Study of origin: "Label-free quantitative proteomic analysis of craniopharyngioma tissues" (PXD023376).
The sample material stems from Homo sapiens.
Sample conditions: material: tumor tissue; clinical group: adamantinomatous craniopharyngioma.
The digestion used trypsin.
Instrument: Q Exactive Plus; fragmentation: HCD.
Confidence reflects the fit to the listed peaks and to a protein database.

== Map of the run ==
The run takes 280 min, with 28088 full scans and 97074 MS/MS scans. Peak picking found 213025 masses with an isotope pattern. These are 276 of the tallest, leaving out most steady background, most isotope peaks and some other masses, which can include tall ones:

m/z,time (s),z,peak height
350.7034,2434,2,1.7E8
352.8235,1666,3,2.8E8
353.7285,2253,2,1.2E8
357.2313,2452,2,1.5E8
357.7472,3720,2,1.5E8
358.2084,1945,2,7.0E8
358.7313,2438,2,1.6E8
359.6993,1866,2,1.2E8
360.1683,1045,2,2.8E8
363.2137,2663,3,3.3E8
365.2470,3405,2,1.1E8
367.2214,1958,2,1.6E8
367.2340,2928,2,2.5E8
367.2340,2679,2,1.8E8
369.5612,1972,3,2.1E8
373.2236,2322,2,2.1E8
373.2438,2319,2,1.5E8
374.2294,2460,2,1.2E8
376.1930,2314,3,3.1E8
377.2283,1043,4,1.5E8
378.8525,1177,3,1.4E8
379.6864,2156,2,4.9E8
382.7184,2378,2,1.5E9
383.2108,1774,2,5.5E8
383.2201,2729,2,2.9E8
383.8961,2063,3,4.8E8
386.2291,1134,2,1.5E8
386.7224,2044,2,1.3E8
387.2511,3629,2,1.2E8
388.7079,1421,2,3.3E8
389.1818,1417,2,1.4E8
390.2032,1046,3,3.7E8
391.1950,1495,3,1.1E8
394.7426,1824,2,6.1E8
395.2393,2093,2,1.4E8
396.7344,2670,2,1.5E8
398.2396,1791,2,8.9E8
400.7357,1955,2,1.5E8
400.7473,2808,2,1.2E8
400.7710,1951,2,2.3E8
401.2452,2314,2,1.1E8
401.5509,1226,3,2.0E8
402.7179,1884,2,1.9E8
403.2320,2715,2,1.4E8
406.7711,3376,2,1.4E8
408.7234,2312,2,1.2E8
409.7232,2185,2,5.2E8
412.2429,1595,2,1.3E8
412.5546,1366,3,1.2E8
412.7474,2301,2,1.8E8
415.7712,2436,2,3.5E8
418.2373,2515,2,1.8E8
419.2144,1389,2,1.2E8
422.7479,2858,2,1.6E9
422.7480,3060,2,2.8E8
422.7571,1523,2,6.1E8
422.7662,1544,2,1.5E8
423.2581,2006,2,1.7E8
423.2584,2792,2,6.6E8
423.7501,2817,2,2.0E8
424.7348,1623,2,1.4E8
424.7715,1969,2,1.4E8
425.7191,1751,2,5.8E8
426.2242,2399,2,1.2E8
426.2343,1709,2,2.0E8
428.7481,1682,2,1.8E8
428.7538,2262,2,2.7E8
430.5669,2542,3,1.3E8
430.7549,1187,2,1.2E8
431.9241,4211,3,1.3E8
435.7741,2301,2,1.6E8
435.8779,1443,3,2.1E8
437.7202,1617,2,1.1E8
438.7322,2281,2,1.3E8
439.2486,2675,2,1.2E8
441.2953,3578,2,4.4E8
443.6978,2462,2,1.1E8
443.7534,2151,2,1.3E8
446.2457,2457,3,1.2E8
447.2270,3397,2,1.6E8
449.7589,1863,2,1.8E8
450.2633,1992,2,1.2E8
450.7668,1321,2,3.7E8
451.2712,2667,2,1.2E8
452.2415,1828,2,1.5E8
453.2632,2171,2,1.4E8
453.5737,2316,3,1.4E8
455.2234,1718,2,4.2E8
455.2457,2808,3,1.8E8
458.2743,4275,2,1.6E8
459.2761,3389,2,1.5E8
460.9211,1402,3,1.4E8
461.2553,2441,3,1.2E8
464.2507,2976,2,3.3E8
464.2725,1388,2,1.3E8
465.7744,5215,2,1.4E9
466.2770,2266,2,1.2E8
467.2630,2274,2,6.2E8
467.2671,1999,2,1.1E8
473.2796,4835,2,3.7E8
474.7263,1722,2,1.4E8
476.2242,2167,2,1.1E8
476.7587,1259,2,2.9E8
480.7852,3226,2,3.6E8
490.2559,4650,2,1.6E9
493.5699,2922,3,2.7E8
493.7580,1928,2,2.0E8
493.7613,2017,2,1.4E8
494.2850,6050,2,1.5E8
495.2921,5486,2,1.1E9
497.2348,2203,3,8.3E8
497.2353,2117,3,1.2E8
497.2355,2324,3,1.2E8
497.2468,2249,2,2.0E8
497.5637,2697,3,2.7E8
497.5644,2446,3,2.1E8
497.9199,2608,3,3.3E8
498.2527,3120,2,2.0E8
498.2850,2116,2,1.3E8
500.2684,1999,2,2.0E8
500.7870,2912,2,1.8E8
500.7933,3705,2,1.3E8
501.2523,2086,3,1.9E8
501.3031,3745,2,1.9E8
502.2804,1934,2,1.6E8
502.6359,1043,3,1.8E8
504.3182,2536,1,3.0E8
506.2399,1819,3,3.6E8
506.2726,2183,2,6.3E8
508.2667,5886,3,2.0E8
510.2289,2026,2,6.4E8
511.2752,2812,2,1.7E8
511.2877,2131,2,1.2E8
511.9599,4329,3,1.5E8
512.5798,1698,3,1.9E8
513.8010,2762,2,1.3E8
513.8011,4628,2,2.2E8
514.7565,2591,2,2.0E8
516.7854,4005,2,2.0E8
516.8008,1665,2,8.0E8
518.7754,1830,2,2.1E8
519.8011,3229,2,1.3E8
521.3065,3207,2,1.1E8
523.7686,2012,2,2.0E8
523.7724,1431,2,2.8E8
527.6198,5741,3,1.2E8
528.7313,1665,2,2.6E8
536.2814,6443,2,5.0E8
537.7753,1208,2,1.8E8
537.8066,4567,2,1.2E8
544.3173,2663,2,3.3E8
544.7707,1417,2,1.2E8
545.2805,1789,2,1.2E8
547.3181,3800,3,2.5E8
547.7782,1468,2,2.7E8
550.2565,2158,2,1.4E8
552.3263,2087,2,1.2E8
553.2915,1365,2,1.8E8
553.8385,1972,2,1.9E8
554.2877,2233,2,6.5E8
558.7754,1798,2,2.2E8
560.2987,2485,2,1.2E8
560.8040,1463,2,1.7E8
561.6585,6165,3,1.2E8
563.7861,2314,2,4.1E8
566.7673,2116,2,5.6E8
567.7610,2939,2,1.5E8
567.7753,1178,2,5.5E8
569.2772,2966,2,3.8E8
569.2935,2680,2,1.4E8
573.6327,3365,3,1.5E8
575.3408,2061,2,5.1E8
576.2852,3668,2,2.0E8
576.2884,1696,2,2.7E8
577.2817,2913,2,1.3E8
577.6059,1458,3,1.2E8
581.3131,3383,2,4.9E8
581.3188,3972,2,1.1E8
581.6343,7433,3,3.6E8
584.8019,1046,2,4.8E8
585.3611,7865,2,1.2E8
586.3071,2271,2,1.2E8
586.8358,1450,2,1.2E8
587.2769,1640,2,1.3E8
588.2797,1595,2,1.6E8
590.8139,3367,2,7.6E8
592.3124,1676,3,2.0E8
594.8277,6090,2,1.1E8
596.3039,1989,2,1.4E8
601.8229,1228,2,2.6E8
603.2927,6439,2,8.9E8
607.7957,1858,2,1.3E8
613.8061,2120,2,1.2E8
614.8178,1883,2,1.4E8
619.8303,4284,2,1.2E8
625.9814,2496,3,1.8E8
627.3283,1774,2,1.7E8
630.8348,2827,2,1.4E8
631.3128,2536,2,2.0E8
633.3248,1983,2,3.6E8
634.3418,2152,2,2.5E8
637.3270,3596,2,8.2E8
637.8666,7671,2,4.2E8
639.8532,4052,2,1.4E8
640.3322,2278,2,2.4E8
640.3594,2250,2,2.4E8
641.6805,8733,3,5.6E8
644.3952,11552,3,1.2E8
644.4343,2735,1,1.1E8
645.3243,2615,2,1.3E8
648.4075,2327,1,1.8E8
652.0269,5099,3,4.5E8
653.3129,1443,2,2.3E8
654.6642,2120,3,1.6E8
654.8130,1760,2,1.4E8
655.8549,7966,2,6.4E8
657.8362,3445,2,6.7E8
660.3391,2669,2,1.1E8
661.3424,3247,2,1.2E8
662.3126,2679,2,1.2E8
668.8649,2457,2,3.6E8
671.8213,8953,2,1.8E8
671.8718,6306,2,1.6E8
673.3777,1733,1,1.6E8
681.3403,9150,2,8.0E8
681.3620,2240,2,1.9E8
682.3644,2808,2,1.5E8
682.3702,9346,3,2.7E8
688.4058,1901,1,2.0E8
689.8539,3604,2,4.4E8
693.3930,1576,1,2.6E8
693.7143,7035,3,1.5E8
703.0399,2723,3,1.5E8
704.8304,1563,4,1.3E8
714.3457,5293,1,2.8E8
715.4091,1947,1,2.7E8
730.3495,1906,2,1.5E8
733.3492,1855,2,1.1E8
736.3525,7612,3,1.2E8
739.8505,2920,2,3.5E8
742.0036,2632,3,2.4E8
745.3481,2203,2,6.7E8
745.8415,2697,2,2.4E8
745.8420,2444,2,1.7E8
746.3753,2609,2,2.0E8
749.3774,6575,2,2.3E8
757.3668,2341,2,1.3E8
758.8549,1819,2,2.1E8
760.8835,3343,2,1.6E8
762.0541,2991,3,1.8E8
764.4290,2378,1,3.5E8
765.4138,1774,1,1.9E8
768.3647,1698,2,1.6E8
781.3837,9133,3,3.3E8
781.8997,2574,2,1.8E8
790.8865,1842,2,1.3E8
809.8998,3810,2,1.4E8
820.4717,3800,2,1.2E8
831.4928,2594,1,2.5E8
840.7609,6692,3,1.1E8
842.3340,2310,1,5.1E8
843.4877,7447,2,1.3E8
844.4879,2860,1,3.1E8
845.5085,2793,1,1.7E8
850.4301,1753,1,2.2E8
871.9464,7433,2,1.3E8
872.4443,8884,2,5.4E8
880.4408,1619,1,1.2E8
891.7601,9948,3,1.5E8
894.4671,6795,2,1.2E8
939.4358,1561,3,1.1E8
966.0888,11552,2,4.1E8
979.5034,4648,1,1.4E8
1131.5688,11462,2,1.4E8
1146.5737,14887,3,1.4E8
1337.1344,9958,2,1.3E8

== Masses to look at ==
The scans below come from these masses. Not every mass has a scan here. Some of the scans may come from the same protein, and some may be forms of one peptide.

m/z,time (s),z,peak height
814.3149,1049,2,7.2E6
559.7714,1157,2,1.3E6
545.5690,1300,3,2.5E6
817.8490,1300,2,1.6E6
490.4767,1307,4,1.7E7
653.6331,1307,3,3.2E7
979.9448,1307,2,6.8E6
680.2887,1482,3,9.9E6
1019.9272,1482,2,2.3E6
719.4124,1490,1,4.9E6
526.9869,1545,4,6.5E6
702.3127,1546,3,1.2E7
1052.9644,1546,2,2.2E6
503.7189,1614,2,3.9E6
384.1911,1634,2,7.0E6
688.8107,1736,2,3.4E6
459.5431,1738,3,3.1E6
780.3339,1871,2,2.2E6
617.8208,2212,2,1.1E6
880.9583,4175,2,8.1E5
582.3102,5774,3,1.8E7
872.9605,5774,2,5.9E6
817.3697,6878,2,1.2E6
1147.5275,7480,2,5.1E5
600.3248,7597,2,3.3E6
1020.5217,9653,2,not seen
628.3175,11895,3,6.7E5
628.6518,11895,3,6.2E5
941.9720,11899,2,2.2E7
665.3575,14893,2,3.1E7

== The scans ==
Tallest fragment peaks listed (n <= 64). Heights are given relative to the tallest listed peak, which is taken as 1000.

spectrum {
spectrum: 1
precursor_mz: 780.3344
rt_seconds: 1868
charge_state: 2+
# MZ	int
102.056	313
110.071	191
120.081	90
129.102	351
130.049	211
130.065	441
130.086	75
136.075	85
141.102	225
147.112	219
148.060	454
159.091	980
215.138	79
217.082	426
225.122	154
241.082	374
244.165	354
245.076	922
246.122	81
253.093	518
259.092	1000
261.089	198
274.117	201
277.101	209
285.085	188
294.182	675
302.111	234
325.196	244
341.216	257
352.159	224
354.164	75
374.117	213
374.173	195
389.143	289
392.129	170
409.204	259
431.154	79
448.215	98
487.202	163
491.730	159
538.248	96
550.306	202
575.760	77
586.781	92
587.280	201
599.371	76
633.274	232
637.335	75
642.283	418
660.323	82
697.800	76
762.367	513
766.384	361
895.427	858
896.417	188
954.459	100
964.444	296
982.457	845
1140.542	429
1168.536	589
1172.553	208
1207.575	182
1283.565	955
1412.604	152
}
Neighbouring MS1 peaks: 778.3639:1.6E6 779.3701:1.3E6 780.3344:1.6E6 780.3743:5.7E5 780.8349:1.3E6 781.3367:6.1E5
Top hit: APRPQSEESWDEE
Assignment confidence: 0.99
Protein: Secretogranin-1 (CHGB, P05060)
Annotated peaks:
259.092	y_2-H2O
159.091	imm. W
1283.565	b_11
245.076	int DE
895.427	b_8
982.457	b_9
1168.536	b_10
148.060	y_1
1140.542	a_10
217.082	int SE
642.283	b_11 2+
766.384	b_7
102.056	imm. E
964.444	b_9-H2O
389.143	int SWD
325.196	b_3
302.111	int WD
633.274	b_11-H2O 2+
141.102	a_2
374.117	y_3-H2O
130.049	y_1-H2O
277.101	y_2
550.306	b_5
274.117	int SW
392.129	y_3
491.730	b_9 2+
1412.604	b_12
954.459	a_9
448.215	b_8 2+
246.122	int SW-CO
431.154	int WDE
575.760	b_10-H2O 2+
697.800	b_12-H2O 2+
637.335	b_6

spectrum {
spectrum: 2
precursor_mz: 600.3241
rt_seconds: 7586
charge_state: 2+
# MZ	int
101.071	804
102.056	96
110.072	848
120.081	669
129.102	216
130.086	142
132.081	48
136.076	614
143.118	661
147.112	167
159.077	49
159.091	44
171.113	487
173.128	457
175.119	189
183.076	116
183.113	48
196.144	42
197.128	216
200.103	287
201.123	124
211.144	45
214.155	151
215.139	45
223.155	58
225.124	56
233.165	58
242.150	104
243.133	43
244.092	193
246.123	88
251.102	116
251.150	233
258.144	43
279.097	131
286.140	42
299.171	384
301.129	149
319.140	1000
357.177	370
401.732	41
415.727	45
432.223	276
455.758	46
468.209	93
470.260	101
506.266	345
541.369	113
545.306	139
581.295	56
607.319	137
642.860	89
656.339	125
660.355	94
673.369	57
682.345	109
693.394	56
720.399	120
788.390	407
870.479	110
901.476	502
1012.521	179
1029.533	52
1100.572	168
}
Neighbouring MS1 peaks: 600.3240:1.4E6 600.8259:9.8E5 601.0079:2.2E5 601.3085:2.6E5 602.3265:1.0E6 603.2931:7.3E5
Top hit: VAQLDQLLHY
Assignment confidence: 0.99
Protein: Secretogranin-1 (CHGB, P05060)
Annotated peaks:
319.140	y_2
110.072	imm. H
101.071	imm. Q
143.118	a_2
136.076	imm. Y
901.476	y_7
171.113	b_2
788.390	y_6
299.171	b_3
357.177	int QLD
506.266	y_8-H2O 2+
200.103	int AQ
432.223	y_3
251.150	int LH
244.092	int DQ
1100.572	y_9
214.155	int QL-CO
301.129	y_2-H2O
545.306	y_4
656.339	y_5-NH3
242.150	int QL
470.260	int LDQL
223.155	int LH-CO
673.369	y_5
1029.533	y_8

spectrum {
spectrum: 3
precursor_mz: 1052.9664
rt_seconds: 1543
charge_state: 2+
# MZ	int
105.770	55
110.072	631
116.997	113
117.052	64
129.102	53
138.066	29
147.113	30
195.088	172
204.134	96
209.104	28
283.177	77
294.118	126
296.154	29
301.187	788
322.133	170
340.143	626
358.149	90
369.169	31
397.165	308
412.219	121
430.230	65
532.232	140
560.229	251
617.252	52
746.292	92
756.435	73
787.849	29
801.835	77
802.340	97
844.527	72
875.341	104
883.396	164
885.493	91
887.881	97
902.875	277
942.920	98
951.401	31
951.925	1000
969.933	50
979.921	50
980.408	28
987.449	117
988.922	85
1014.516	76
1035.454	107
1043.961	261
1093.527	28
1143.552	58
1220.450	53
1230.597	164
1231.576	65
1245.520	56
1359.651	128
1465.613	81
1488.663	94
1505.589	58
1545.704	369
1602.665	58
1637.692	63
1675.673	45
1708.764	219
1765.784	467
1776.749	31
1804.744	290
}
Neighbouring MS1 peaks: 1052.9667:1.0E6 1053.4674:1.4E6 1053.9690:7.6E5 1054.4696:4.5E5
Top hit: MAHGYGEESEEERGLEPGK
Assignment confidence: 0.99
Protein: Secretogranin-1 (CHGB, P05060)
Annotated peaks:
951.925	y_17 2+
301.187	y_3
110.072	imm. H
340.143	b_3
1765.784	y_16
1545.704	y_14
397.165	b_4
1804.744	b_16
902.875	b_16 2+
1043.961	precursor-H2O 2+
560.229	b_5
1708.764	y_15
195.088	int HG
322.133	b_3-H2O
1230.597	y_11
883.396	y_16 2+
532.232	a_5
412.219	y_4-H2O
987.449	y_18 2+
875.341	b_8
942.920	y_17-H2O 2+
204.134	y_2
746.292	b_7
358.149	int HGY
283.177	y_3-H2O
1014.516	y_9
756.435	y_7
430.230	y_4
1143.552	y_10
1505.589	b_13
129.102	y_1-H2O
1220.450	b_11
617.252	b_6
979.921	b_18 2+
951.401	b_17 2+
1776.749	a_16
369.169	a_4
147.113	y_1
209.104	int AH

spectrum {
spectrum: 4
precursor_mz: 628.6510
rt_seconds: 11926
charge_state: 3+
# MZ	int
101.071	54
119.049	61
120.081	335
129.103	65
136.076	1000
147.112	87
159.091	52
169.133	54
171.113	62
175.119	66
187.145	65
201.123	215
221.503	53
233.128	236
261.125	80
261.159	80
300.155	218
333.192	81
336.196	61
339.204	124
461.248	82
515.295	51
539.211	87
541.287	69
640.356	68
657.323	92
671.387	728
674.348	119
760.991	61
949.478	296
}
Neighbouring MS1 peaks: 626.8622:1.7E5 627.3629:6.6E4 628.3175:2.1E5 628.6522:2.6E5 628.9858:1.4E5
Top hit: LGELFNPYYDPLQWK as its M+1 isotope
Assignment confidence: 0.99
Protein: Secretogranin-1 (CHGB, P05060)
Annotated peaks:
136.076	imm. Y
671.387	y_5
120.081	imm. F
949.478	y_7
233.128	int PY-CO
300.155	b_3
339.204	int PLQ
674.348	b_6
657.323	b_6-NH3
539.211	int PYYD
147.112	y_1
461.248	y_3
333.192	y_2
261.159	int LF
261.125	int PY
129.103	y_1-H2O
171.113	b_2
336.196	y_5 2+
101.071	imm. Q
159.091	imm. W

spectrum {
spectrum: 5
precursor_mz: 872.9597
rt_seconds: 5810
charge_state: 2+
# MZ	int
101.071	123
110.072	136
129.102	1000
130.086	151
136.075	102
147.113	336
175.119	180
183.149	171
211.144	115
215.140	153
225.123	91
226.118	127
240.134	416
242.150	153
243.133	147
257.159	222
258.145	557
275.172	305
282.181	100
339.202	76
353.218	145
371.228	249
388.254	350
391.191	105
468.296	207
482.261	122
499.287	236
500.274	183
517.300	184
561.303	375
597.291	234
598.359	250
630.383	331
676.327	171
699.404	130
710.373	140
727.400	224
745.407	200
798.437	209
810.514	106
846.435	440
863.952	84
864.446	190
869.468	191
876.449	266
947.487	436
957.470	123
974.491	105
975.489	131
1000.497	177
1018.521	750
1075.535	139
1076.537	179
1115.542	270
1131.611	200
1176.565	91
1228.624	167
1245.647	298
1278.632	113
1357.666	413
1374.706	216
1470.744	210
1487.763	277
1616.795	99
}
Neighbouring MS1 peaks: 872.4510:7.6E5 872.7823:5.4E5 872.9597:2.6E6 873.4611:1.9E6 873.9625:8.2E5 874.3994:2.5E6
Top hit: KELENLAAMDLELQK
Assignment confidence: 0.99
Protein: Secretogranin-1 (CHGB, P05060)
Annotated peaks:
129.102	y_1-H2O
1018.521	y_9
258.145	b_2
947.487	y_8
240.134	b_2-H2O
1357.666	b_12
388.254	y_3
147.113	y_1
630.383	y_5
275.172	y_2
1245.647	y_11
1487.763	y_13
1115.542	b_10
876.449	y_7
371.228	b_3
499.287	y_4-H2O
597.291	b_5-NH3
727.400	b_6
257.159	y_2-H2O
1374.706	y_12
1470.744	b_13
798.437	b_7
1131.611	y_10
745.407	y_6
869.468	b_8
864.446	precursor-NH3 2+
517.300	y_4
500.274	b_4
1228.624	b_11
215.140	int EL-CO
242.150	int LQ
130.086	y_1-NH3
243.133	int EL
353.218	b_3-H2O
710.373	b_6-NH3
699.404	a_6
101.071	imm. Q
482.261	b_4-H2O
225.123	int EL-H2O
863.952	precursor-H2O 2+

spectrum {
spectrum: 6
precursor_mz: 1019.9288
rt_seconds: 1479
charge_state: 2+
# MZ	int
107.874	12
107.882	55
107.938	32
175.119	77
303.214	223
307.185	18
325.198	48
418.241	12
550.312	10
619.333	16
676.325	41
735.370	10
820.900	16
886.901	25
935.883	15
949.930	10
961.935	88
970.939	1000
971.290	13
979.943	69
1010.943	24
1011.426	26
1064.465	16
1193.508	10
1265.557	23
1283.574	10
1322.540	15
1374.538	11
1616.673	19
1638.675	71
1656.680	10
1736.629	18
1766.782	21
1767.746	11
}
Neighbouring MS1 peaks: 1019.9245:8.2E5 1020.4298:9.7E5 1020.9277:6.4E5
Top hit: APRPQS(+79.97)EESWDEEDKR
Assignment confidence: 0.99
Protein: Secretogranin-1 (CHGB, P05060)
Annotated peaks:
970.939	precursor-H3PO4 2+
303.214	y_2
175.119	y_1
1638.675	b_14-H3PO4
325.198	b_3
676.325	y_5
886.901	y_14-H3PO4 2+
1265.557	b_11-H3PO4
1616.673	y_13-H3PO4
307.185	b_3-H2O
1736.629	b_14
1064.465	y_8
619.333	b_6-H3PO4
935.883	y_14 2+
1322.540	y_10
418.241	y_3
1193.508	y_9
550.312	b_5

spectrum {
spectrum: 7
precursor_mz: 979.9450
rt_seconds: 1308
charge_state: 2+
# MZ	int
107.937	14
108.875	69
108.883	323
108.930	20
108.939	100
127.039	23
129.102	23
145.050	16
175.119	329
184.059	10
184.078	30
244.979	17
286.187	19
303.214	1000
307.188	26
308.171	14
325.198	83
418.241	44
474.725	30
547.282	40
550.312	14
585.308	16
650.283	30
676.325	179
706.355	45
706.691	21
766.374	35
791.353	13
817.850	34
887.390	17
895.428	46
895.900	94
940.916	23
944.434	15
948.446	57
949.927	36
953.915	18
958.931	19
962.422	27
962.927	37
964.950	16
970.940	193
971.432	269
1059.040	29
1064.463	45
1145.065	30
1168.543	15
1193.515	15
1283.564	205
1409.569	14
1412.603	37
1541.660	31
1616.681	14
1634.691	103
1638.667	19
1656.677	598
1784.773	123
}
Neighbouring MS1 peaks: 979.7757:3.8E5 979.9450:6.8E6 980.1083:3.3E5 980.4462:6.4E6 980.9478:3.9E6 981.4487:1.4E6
Against scan 6, this peptide measures about 79.97 Da lighter. Recurring here: scan 6's b_3, b_5, y_1, y_2, y_3, y_5, y_8 and y_9. Moved by the same mass, divided by the ion's charge: scan 6's b_14 to 1656.677, y_14 2+ to 895.900.
Top hit: APRPQSEESWDEEDKR
Assignment confidence: 0.99
Protein: Secretogranin-1 (CHGB, P05060)
Annotated peaks:
303.214	y_2
1656.677	b_14
175.119	y_1
971.432	precursor-NH3 2+
1283.564	b_11
970.940	precursor-H2O 2+
676.325	y_5
1784.773	b_15
1634.691	y_13
895.900	y_14 2+
325.198	b_3
895.428	b_8
1064.463	y_8
418.241	y_3
547.282	y_4
1412.603	b_12
817.850	y_13 2+
1541.660	b_13
307.188	b_3-H2O
1638.667	b_14-H2O
286.187	y_2-NH3
887.390	y_14-NH3 2+
1168.543	b_10
944.434	y_15 2+
1193.515	y_9
550.312	b_5
1409.569	y_11
308.171	b_3-NH3
1616.681	y_13-H2O
791.353	y_6

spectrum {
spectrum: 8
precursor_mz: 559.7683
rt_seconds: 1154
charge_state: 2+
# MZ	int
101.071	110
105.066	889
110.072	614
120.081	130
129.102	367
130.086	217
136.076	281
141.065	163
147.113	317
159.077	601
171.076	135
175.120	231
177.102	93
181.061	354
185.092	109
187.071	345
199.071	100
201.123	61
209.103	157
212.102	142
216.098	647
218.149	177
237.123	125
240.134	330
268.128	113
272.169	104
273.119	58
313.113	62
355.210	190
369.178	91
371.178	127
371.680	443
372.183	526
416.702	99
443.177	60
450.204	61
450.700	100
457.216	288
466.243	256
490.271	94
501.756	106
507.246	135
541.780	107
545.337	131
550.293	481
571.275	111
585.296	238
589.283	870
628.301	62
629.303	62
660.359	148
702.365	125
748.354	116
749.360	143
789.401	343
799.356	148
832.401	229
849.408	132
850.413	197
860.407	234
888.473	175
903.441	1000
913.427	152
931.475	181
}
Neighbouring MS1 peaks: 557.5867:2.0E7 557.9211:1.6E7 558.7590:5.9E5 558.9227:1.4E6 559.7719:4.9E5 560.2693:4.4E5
Top hit: SQGGSLPSEEK
Assignment confidence: 0.99
Protein: Secretogranin-1 (CHGB, P05060)
Annotated peaks:
903.441	y_9
589.283	y_5
216.098	b_2
129.102	y_1-H2O
789.401	y_7
147.113	y_1
130.086	y_1-NH3
507.246	y_10-H2O 2+
702.365	y_6
571.275	y_5-H2O
101.071	imm. Q
199.071	b_2-NH3
313.113	b_4-NH3
443.177	int PSEE
273.119	b_3

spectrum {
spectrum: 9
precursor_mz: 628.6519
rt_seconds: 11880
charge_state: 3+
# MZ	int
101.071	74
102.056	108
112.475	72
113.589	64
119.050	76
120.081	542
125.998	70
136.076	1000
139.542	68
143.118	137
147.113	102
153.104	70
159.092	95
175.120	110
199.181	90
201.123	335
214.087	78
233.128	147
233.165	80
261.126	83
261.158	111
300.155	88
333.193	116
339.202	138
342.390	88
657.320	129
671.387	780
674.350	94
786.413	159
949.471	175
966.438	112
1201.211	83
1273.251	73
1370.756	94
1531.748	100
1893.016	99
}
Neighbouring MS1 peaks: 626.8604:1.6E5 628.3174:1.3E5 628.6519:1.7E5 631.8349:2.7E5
Top hit: LGELFNPYYDPLQWK as its M+1 isotope
Assignment confidence: 0.99
Protein: Secretogranin-1 (CHGB, P05060)
Annotated peaks:
136.076	imm. Y
671.387	y_5
120.081	imm. F
949.471	y_7
786.413	y_6
339.202	int PLQ
143.118	a_2
657.320	b_6-NH3
333.193	y_2
261.158	int LF
102.056	imm. E
147.113	y_1
159.092	imm. W
674.350	b_6
300.155	b_3
233.165	int LF-CO
101.071	imm. Q
153.104	b_2-H2O

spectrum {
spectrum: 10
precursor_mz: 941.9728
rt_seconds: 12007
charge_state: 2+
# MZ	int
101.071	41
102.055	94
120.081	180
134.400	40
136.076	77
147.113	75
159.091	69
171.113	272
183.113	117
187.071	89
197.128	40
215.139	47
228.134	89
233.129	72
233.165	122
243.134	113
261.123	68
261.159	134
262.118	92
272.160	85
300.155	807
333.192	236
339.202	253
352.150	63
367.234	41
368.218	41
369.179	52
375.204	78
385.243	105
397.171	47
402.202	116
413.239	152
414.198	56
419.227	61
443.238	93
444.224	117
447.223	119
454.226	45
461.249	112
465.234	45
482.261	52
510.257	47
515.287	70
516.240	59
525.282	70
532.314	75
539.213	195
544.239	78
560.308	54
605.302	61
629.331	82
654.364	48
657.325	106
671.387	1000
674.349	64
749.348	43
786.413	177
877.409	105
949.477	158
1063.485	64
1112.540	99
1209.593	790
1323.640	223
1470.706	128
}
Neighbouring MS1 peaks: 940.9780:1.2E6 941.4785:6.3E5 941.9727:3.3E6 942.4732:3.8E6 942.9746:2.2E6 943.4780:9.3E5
Top hit: LGELFNPYYDPLQWK
Assignment confidence: 0.99
Protein: Secretogranin-1 (CHGB, P05060)
Annotated peaks:
671.387	y_5
300.155	b_3
1209.593	y_9
171.113	b_2
339.202	int PLQ
333.192	y_2
1323.640	y_10
539.213	int PYYD
120.081	imm. F
786.413	y_6
949.477	y_7
413.239	b_4
261.159	int LF
1470.706	y_11
233.165	int LF-CO
447.223	int GELF
444.224	y_3-NH3
243.134	int EL
461.249	y_3
657.325	b_6-NH3
385.243	a_4
1112.540	y_8
102.055	imm. E
443.238	y_3-H2O
262.118	int FN
187.071	int GE
272.160	a_3
375.204	int LFN
136.076	imm. Y
532.314	a_5
147.113	y_1
233.129	int PY-CO
525.282	int PLQW
159.091	imm. W
261.123	int PY
674.349	b_6
605.302	y_9 2+
560.308	b_5
654.364	y_5-NH3
215.139	int EL-CO
454.226	int DPLQ
749.348	int PYYDPL
101.071	imm. Q

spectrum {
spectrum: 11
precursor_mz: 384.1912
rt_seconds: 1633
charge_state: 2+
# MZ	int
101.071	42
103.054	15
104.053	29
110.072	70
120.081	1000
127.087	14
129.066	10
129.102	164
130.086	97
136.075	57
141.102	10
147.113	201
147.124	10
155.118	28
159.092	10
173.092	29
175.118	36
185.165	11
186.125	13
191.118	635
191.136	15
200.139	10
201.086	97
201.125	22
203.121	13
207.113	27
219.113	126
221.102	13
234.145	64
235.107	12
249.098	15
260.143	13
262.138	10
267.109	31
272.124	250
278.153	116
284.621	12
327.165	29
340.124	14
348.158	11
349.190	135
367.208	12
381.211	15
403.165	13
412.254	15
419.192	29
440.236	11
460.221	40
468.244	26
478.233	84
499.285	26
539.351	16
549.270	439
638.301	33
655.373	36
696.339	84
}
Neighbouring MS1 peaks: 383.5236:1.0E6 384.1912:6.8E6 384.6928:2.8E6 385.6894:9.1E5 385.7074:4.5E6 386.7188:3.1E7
Top hit: AFAEAMK
Assignment confidence: 0.99
Protein: Succinate-semialdehyde dehydrogenase, mitochondrial (ALDH5A1, P51649)
Annotated peaks:
120.081	imm. F
191.118	a_2
549.270	y_5
272.124	int AEA
147.113	y_1
129.102	y_1-H2O
349.190	y_3
219.113	b_2
278.153	y_2
201.086	int AE
130.086	y_1-NH3
696.339	y_6
478.233	y_4
460.221	y_4-H2O
173.092	int AE-CO
419.192	b_4
104.053	imm. M
403.165	int AEAM
260.143	y_2-H2O
348.158	int FAE

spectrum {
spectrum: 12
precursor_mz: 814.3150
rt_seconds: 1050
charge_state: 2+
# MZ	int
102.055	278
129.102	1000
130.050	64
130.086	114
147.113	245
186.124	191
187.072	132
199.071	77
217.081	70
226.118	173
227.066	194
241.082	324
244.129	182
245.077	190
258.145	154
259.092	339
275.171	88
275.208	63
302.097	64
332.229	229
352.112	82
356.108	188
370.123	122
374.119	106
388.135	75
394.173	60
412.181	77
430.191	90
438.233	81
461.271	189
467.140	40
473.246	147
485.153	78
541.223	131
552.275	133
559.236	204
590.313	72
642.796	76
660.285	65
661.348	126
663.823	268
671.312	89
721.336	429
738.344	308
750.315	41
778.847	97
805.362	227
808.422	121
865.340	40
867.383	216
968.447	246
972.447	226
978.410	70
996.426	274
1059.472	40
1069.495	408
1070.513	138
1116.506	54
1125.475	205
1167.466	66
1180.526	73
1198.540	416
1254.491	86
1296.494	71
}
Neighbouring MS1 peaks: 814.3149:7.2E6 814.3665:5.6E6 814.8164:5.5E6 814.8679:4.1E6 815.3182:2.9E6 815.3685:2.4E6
Top hit: EDEEEEEGENYQK
Assignment confidence: 0.99
Protein: Secretogranin-1 (CHGB, P05060)
Annotated peaks:
129.102	y_1-H2O
738.344	y_6
102.055	a_1
996.426	y_8
147.113	y_1
867.383	y_7
1125.475	y_9
227.066	b_2-H2O
245.077	b_2
356.108	b_3-H2O
258.145	y_2-NH3
552.275	y_4
370.123	int EEE-H2O
130.086	y_1-NH3
374.119	b_3
275.171	y_2
438.233	y_3
485.153	b_4-H2O
388.135	int EEE
978.410	y_8-H2O
217.081	a_2
Further peaks fit a co-eluting peptide: ADDKETC(+57.02)FAEEGKK (2+, m/z 814.37): b_2 187.072, y_2 275.208, b_3 302.097, y_3 332.229, b_4 430.191, y_4 461.271, b_5 559.236, y_5 590.313, b_6 660.285, y_6 661.348, y_7 808.422, y_8 968.447, y_9 1069.495, b_10 1167.466, y_10 1198.540

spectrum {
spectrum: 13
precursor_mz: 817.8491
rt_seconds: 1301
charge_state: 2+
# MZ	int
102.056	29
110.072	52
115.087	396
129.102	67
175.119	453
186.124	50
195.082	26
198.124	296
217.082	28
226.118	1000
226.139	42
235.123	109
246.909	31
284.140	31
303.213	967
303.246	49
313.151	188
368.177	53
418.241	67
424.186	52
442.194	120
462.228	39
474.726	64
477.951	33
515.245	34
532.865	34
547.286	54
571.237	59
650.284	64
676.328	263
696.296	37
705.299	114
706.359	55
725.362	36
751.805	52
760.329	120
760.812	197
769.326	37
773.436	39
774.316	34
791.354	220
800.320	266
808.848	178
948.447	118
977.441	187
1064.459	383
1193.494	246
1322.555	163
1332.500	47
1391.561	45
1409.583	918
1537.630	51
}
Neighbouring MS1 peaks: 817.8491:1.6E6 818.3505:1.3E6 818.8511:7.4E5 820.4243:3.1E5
Against scan 7, this peptide measures about 324.19 Da lighter. The peaks in common include scan 7's y_2, y_3, y_4, y_5, y_6, y_8, y_9 and y_11. Moved by the same mass: scan 7's b_5 to 226.118 (b_2 here), b_8 to 571.237 (b_5 here), b_14 to 1332.500 (b_11 here).
Top hit: PQSEESWDEEDKR
Assignment confidence: 0.99
Protein: Secretogranin-1 (CHGB, P05060)
Annotated peaks:
226.118	b_2
303.213	y_2
1409.583	y_11
175.119	y_1
1064.459	y_8
198.124	a_2
676.328	y_5
1193.494	y_9
791.354	y_6
760.812	y_12-NH3 2+
313.151	b_3
977.441	y_7
808.848	precursor-H2O 2+
1322.555	y_10
442.194	b_4
760.329	y_12-H2O 2+
705.299	y_11 2+
418.241	y_3
571.237	b_5
547.286	y_4
424.186	b_4-H2O
1537.630	y_12
1332.500	b_11
1391.561	y_11-H2O
769.326	y_12 2+
696.296	y_11-H2O 2+
774.316	y_6-NH3
102.056	imm. E
217.082	int SE

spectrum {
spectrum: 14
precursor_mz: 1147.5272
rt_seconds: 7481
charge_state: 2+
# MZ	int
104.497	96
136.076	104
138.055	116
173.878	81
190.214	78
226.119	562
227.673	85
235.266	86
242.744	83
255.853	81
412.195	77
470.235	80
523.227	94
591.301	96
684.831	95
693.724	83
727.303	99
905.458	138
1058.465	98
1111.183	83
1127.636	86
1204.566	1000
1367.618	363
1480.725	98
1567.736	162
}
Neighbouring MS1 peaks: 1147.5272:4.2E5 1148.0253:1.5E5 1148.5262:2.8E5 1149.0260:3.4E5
Top hit: ADEPQWSLYPSDSQVSEEVK
Assignment confidence: 0.90
Protein: Secretogranin-1 (CHGB, P05060)
Annotated peaks:
1204.566	y_11
226.119	int PQ
1367.618	y_12
1567.736	y_14
905.458	y_8
136.076	imm. Y
727.303	b_6
1480.725	y_13
591.301	y_5
412.195	int PQW

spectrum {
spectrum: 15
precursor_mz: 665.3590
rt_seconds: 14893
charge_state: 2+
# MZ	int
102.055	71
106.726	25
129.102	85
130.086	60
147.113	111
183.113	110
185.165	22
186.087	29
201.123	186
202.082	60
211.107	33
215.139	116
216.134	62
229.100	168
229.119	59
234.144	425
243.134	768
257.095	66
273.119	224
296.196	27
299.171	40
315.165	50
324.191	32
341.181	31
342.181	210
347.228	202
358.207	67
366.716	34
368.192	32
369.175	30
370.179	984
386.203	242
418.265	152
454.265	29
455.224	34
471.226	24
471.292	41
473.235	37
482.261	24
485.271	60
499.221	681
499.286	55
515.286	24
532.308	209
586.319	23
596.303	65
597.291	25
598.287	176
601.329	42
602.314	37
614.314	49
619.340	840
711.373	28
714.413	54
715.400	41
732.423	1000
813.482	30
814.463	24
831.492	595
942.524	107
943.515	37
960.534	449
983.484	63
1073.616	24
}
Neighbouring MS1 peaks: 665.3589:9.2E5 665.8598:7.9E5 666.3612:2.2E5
Top hit: C(+39.99)IIEVLSNALSK
Assignment confidence: 0.75
Protein: Secretogranin-1 (CHGB, P05060), if the peptide is right
Annotated peaks:
732.423	y_7
370.179	b_3
619.340	y_6
243.134	int IE
499.221	b_4
831.492	y_8
960.534	y_9
234.144	y_2
386.203	int LSNA
273.119	int SNA
342.181	a_3
532.308	y_5
347.228	y_3
201.123	int LS
598.287	b_5
229.100	a_2
418.265	y_4
215.139	int IE-CO
147.113	y_1
183.113	int LS-H2O
942.524	y_9-H2O
129.102	y_1-H2O
102.055	imm. E
257.095	b_2
983.484	b_9
216.134	y_2-H2O
130.086	y_1-NH3
202.082	int SN
229.119	int EV
714.413	y_7-H2O
315.165	int LSN
601.329	y_6-H2O
715.400	y_7-NH3
299.171	int NAL
943.515	y_9-NH3
602.314	y_6-NH3
366.716	y_7 2+
211.107	int EV-H2O
813.482	y_8-H2O
186.087	int NA
711.373	b_6
1073.616	y_10
814.463	y_8-NH3
515.286	y_5-NH3
471.226	a_4

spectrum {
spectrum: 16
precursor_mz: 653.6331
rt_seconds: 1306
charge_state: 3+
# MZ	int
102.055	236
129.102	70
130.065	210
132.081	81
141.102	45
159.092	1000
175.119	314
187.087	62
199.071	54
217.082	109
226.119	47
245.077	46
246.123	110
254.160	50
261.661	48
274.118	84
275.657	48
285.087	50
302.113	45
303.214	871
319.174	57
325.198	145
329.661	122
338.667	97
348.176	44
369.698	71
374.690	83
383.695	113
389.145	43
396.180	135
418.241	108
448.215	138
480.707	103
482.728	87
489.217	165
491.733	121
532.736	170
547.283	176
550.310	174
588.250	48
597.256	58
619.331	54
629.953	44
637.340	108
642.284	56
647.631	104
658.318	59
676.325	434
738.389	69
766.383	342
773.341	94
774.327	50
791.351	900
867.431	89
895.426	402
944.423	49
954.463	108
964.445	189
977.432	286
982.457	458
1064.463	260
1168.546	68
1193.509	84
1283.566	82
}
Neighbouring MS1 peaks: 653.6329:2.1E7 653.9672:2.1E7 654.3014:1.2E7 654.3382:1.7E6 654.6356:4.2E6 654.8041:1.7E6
The same neutral mass as scan 7, at another charge and at about the same time. Shared peaks include that scan's y_2, y_3, y_4, y_5, y_6, y_8, y_9 and y_15 2+.
Top hit: APRPQSEESWDEEDKR
Assignment confidence: 0.99
Protein: Secretogranin-1 (CHGB, P05060)
Annotated peaks:
159.092	imm. W
791.351	y_6
303.214	y_2
982.457	b_9
676.325	y_5
895.426	b_8
766.383	b_7
175.119	y_1
977.432	y_7
1064.463	y_8
102.055	imm. E
964.445	b_9-H2O
547.283	y_4
550.310	b_5
532.736	y_8 2+
489.217	y_7 2+
325.198	b_3
448.215	b_8 2+
396.180	y_6 2+
329.661	y_5-H2O 2+
491.733	b_9 2+
383.695	b_7 2+
246.123	int SW-CO
217.082	int SE
954.463	a_9
637.340	b_6
418.241	y_3
647.631	precursor-H2O 3+
480.707	y_7-NH3 2+
338.667	y_5 2+
773.341	y_6-H2O
867.431	a_8
482.728	b_9-H2O 2+
274.118	int SW
1193.509	y_9
374.690	b_7-H2O 2+
1283.566	b_11
738.389	a_7
1168.546	b_10
658.318	y_5-H2O
597.256	y_9 2+
319.174	b_6 2+
642.284	b_11 2+
199.071	int SE-H2O
619.331	b_6-H2O
774.327	y_6-NH3
254.160	int PR
944.423	y_15 2+
588.250	y_9-H2O 2+
275.657	b_5 2+
226.119	int PQ
245.077	int DE
302.113	int WD
141.102	a_2
629.953	y_15 3+
389.145	int SWD

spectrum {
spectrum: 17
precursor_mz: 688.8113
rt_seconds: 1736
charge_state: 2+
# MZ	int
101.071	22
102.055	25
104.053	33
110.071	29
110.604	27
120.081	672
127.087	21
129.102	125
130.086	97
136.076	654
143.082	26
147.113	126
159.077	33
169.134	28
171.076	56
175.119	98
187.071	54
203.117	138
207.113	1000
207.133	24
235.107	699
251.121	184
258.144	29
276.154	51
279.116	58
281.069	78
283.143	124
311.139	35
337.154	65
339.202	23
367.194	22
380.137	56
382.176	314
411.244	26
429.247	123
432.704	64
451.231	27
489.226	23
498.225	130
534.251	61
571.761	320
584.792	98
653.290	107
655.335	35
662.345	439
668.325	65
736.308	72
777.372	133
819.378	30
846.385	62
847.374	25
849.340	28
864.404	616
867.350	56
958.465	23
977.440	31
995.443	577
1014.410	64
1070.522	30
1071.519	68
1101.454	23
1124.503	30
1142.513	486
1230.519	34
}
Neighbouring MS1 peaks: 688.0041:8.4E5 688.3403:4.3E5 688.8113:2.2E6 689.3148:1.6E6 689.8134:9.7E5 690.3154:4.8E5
Top hit: AYFMSDTREEK
Assignment confidence: 0.99
Protein: Secretogranin-1 (CHGB, P05060)
Annotated peaks:
207.113	a_2
235.107	b_2
120.081	imm. F
136.076	imm. Y
864.404	y_7
995.443	y_8
1142.513	y_9
662.345	y_5
571.761	y_9 2+
382.176	b_3
251.121	int FM-CO
777.372	y_6
498.225	y_8 2+
147.113	y_1
129.102	y_1-H2O
283.143	int YF-CO
653.290	y_10 2+
130.086	y_1-NH3
432.704	y_7 2+
846.385	y_7-H2O
279.116	int FM
276.154	y_2
311.139	int YF
1230.519	b_10
104.053	imm. M
977.440	y_8-H2O
1124.503	y_9-H2O
258.144	y_2-H2O
102.055	imm. E
847.374	y_7-NH3
1101.454	b_9
489.226	y_8-H2O 2+

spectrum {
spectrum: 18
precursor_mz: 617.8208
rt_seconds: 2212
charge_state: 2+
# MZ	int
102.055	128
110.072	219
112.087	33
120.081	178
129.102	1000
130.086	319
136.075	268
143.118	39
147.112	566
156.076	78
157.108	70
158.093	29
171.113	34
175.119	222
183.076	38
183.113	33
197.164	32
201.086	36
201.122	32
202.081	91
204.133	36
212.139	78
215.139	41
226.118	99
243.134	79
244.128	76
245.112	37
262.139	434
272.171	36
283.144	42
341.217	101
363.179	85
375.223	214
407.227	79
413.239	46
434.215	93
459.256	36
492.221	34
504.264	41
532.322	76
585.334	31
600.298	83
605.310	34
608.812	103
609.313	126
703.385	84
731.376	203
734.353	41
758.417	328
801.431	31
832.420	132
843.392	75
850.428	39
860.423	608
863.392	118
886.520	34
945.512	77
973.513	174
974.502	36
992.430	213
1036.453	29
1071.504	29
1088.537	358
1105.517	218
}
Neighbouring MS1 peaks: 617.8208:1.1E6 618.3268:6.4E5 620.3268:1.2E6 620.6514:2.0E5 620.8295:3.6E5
Top hit: RNYPSLELDK
Assignment confidence: 0.90
Protein: Secretogranin-1 (CHGB, P05060)
Annotated peaks:
129.102	y_1-H2O
860.423	b_7
147.112	y_1
262.139	y_2
1088.537	b_9
130.086	y_1-NH3
136.075	imm. Y
375.223	y_3
731.376	b_6
973.513	b_8
102.055	imm. E
609.313	precursor-NH3 2+
608.812	precursor-H2O 2+
434.215	b_3
703.385	a_6
600.298	b_5-H2O
243.134	int LE
945.512	a_8
244.128	y_2-H2O
843.392	b_7-NH3
504.264	y_4
215.139	int LE-CO
245.112	y_2-NH3
112.087	imm. R-NH3
183.113	int SL-H2O
201.122	int SL
801.431	y_7
1071.504	b_9-NH3

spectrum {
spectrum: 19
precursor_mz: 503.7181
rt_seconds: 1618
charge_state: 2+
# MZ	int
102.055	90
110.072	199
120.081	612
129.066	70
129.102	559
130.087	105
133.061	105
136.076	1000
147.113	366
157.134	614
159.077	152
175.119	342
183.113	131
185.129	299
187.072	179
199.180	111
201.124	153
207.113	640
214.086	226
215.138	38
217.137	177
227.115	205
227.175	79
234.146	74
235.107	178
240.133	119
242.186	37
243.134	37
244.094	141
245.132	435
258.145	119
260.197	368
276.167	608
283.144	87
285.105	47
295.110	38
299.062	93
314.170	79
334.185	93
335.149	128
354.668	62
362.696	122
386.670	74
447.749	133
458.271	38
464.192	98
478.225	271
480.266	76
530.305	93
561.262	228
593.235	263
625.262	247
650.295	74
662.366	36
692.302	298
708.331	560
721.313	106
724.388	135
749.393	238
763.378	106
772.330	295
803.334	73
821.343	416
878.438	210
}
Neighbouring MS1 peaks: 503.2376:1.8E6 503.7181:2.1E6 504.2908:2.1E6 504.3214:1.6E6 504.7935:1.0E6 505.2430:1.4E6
Relative to scan 17, this peptide measures about 370.19 Da lighter. The peaks in common include that scan's b_2. Moved by the same mass, divided by the ion's charge: scan 17's y_8 to 625.262 (y_5 here), y_9 to 772.330 (y_6 here), y_9 2+ to 386.670 (y_6 2+ here).
Top hit: AYFM(+15.99)SDTR
Assignment confidence: 0.99
Protein: Secretogranin-1 (CHGB, P05060)
Annotated peaks:
136.076	imm. Y
207.113	a_2
120.081	imm. F
276.167	y_2
708.331	y_6-CH4SO
175.119	y_1
772.330	y_6
478.225	y_4
625.262	y_5
561.262	y_5-CH4SO
235.107	b_2
386.670	y_6 2+
354.668	y_6-CH4SO 2+

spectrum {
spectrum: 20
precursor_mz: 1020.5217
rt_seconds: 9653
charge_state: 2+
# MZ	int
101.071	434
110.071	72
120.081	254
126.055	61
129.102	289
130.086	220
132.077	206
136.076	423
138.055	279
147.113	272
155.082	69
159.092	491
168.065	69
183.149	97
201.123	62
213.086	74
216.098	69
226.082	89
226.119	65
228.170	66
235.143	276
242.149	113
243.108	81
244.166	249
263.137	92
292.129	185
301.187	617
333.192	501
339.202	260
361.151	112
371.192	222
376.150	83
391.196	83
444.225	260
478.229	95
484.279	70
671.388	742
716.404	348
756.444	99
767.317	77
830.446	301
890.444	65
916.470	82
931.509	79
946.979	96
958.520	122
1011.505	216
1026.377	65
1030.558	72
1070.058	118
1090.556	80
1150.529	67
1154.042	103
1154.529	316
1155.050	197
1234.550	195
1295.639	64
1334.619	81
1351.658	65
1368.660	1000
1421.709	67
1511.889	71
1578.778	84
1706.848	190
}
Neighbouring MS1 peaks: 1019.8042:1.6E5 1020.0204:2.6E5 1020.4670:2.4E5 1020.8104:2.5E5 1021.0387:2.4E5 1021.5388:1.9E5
Top hit: RLGELFNPYYDPLQWK as its M+1 isotope
Assignment confidence: 0.90
Protein: Secretogranin-1 (CHGB, P05060)
Annotated peaks:
1368.660	b_11
671.388	y_5
333.192	y_2
159.092	imm. W
101.071	imm. Q
136.076	imm. Y
716.404	b_6
830.446	b_7
129.102	y_1-H2O
147.113	y_1
339.202	int PLQ
444.225	y_3-NH3
120.081	imm. F
130.086	y_1-NH3
1011.505	precursor-NH3 2+
1706.848	b_14
242.149	int LQ
946.979	b_15 2+
1578.778	b_13
376.150	int YDP
1090.556	b_9
213.086	int DP
1351.658	b_11-NH3

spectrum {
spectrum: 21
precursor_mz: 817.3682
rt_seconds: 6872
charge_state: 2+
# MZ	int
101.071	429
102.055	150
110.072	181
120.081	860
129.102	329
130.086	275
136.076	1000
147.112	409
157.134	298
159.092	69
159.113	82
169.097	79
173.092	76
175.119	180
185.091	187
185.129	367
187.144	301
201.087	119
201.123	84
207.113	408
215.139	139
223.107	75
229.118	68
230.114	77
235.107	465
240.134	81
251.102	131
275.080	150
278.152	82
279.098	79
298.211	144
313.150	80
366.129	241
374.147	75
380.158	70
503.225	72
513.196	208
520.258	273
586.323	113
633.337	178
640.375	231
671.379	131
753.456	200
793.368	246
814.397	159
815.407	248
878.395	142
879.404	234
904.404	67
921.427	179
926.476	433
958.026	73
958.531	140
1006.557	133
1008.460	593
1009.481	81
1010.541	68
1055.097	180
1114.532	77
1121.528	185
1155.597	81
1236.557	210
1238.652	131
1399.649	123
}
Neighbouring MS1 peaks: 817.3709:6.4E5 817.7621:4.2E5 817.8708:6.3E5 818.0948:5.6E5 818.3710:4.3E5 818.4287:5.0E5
Top hit: FSYDLSQC(+57.02)INQMK
Assignment confidence: 0.99
Protein: Golgi membrane protein 1 (GOLM1, Q8NBJ4)
Annotated peaks:
136.076	imm. Y
120.081	imm. F
1008.460	y_8
235.107	b_2
101.071	imm. Q
147.112	y_1
207.113	a_2
129.102	y_1-H2O
130.086	y_1-NH3
520.258	y_4
793.368	y_6
366.129	int SYD
1236.557	y_10
513.196	b_4
1121.528	y_9
921.427	y_7
633.337	y_5
251.102	int SY
201.123	int LS
278.152	y_2
279.098	int YD
374.147	int NQM
223.107	int SY-CO
503.225	y_4-NH3
380.158	b_3-H2O
229.118	int DL
904.404	y_7-NH3

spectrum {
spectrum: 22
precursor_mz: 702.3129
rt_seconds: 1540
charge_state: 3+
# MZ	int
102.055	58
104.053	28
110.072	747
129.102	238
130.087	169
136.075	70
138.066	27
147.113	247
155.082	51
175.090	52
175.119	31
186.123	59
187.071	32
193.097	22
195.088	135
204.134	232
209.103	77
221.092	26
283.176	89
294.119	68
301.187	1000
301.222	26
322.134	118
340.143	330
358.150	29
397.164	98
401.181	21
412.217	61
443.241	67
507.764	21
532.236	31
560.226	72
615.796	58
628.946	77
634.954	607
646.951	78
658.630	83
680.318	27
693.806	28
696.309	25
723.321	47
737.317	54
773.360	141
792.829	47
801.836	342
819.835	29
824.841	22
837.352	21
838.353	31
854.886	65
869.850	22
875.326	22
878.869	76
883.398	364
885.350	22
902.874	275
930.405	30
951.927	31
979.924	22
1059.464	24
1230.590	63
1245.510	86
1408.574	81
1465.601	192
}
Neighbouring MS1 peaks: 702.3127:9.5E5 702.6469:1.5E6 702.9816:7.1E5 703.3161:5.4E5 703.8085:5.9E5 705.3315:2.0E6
The same neutral mass as scan 3, in a different charge state and at about the same time. The peaks in common include that scan's b_16 2+, b_18 2+, y_1, y_2, y_3, y_11, y_16 2+ and y_17 2+.
Top hit: MAHGYGEESEEERGLEPGK
Assignment confidence: 0.99
Protein: Secretogranin-1 (CHGB, P05060)
Annotated peaks:
301.187	y_3
110.072	imm. H
634.954	y_17 3+
883.398	y_16 2+
340.143	b_3
902.874	b_16 2+
147.113	y_1
129.102	y_1-H2O
204.134	y_2
130.087	y_1-NH3
773.360	y_14 2+
195.088	int HG
322.134	b_3-H2O
397.164	b_4
283.176	y_3-H2O
658.630	y_18 3+
209.103	int AH
560.226	b_5
136.075	imm. Y
443.241	y_8 2+
854.886	y_15 2+
1230.590	y_11
412.217	y_4-H2O
186.123	y_2-H2O
102.055	imm. E
615.796	y_11 2+
175.090	a_2
155.082	int PG
187.071	int GE
951.927	y_17 2+
532.236	a_5
838.353	b_15 2+
358.150	int HGY
104.053	imm. M
680.318	y_12 2+
221.092	int GY
696.309	precursor-H2O 3+
875.326	b_8
193.097	int GY-CO
979.924	b_18 2+
507.764	y_9 2+

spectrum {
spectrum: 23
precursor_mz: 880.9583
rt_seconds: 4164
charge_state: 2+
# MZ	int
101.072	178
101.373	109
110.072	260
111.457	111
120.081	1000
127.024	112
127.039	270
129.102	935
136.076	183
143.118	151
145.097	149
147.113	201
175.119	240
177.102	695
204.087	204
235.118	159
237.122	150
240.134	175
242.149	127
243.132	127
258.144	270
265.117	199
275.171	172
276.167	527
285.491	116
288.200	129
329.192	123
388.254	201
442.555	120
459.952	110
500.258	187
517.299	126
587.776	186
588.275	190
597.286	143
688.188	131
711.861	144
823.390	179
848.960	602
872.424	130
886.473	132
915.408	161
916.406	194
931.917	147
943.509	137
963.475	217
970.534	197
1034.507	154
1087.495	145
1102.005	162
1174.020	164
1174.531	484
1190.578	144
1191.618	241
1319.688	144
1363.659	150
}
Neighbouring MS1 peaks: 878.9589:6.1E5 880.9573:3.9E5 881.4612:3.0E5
Against scan 5, this peptide measures about 16.00 Da heavier. The peaks in common include scan 5's b_2, y_1, y_2, y_3 and y_4. Moved by the same mass: scan 5's y_8 to 963.475, y_9 to 1034.507.
Top hit: KELENLAAM(+15.99)DLELQK
Assignment confidence: 0.90
Protein: Secretogranin-1 (CHGB, P05060)
Annotated peaks:
129.102	y_1-H2O
848.960	precursor-CH4SO 2+
258.144	b_2
963.475	y_8
147.113	y_1
388.254	y_3
101.072	imm. Q
240.134	b_2-H2O
275.171	y_2
1034.507	y_9
597.286	b_5-NH3
517.299	y_4

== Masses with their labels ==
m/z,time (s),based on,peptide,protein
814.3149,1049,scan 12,EDEEEEEGENYQK,CHGB
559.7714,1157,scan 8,SQGGSLPSEEK,CHGB
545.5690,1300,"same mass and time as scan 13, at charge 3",PQSEESWDEEDKR,CHGB
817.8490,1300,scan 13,PQSEESWDEEDKR,CHGB
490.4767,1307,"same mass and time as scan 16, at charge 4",APRPQSEESWDEEDKR,CHGB
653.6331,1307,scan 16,APRPQSEESWDEEDKR,CHGB
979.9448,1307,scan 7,APRPQSEESWDEEDKR,CHGB
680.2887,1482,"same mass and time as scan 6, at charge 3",APRPQS(+79.97)EESWDEEDKR,CHGB
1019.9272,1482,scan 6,APRPQS(+79.97)EESWDEEDKR,CHGB
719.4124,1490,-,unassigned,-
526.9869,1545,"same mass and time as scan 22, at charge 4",MAHGYGEESEEERGLEPGK,CHGB
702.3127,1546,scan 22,MAHGYGEESEEERGLEPGK,CHGB
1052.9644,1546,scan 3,MAHGYGEESEEERGLEPGK,CHGB
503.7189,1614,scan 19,AYFM(+15.99)SDTR,CHGB
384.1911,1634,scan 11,AFAEAMK,ALDH5A1
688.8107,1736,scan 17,AYFMSDTREEK,CHGB
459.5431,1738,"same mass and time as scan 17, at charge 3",AYFMSDTREEK,CHGB
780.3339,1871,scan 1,APRPQSEESWDEE,CHGB
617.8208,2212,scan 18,RNYPSLELDK,CHGB
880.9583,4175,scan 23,KELENLAAM(+15.99)DLELQK,CHGB
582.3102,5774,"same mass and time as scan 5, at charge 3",KELENLAAMDLELQK,CHGB
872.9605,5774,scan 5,KELENLAAMDLELQK,CHGB
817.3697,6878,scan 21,FSYDLSQC(+57.02)INQMK,GOLM1
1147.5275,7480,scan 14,ADEPQWSLYPSDSQVSEEVK,CHGB
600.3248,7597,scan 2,VAQLDQLLHY,CHGB
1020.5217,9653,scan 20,RLGELFNPYYDPLQWK as its M+1 isotope,CHGB
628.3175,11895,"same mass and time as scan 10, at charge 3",LGELFNPYYDPLQWK,CHGB
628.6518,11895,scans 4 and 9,LGELFNPYYDPLQWK as its M+1 isotope,CHGB
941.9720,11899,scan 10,LGELFNPYYDPLQWK,CHGB
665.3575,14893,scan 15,C(+39.99)IIEVLSNALSK (uncertain),"CHGB, if the peptide is right"

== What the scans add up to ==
- Scans 1, 2, 3, 4, 5, 6, 7, 8, 9, 10, 12, 13, 14, 16, 17, 18, 19, 20, 22 and 23: 14 peptides of Secretogranin-1 (CHGB, P05060). These scans cover residues 134-153, 163-175, 294-304, 372-415, 428-438, 517-532, 604-613 and 654-668 of its 677 residues. Scan 15 may belong here too.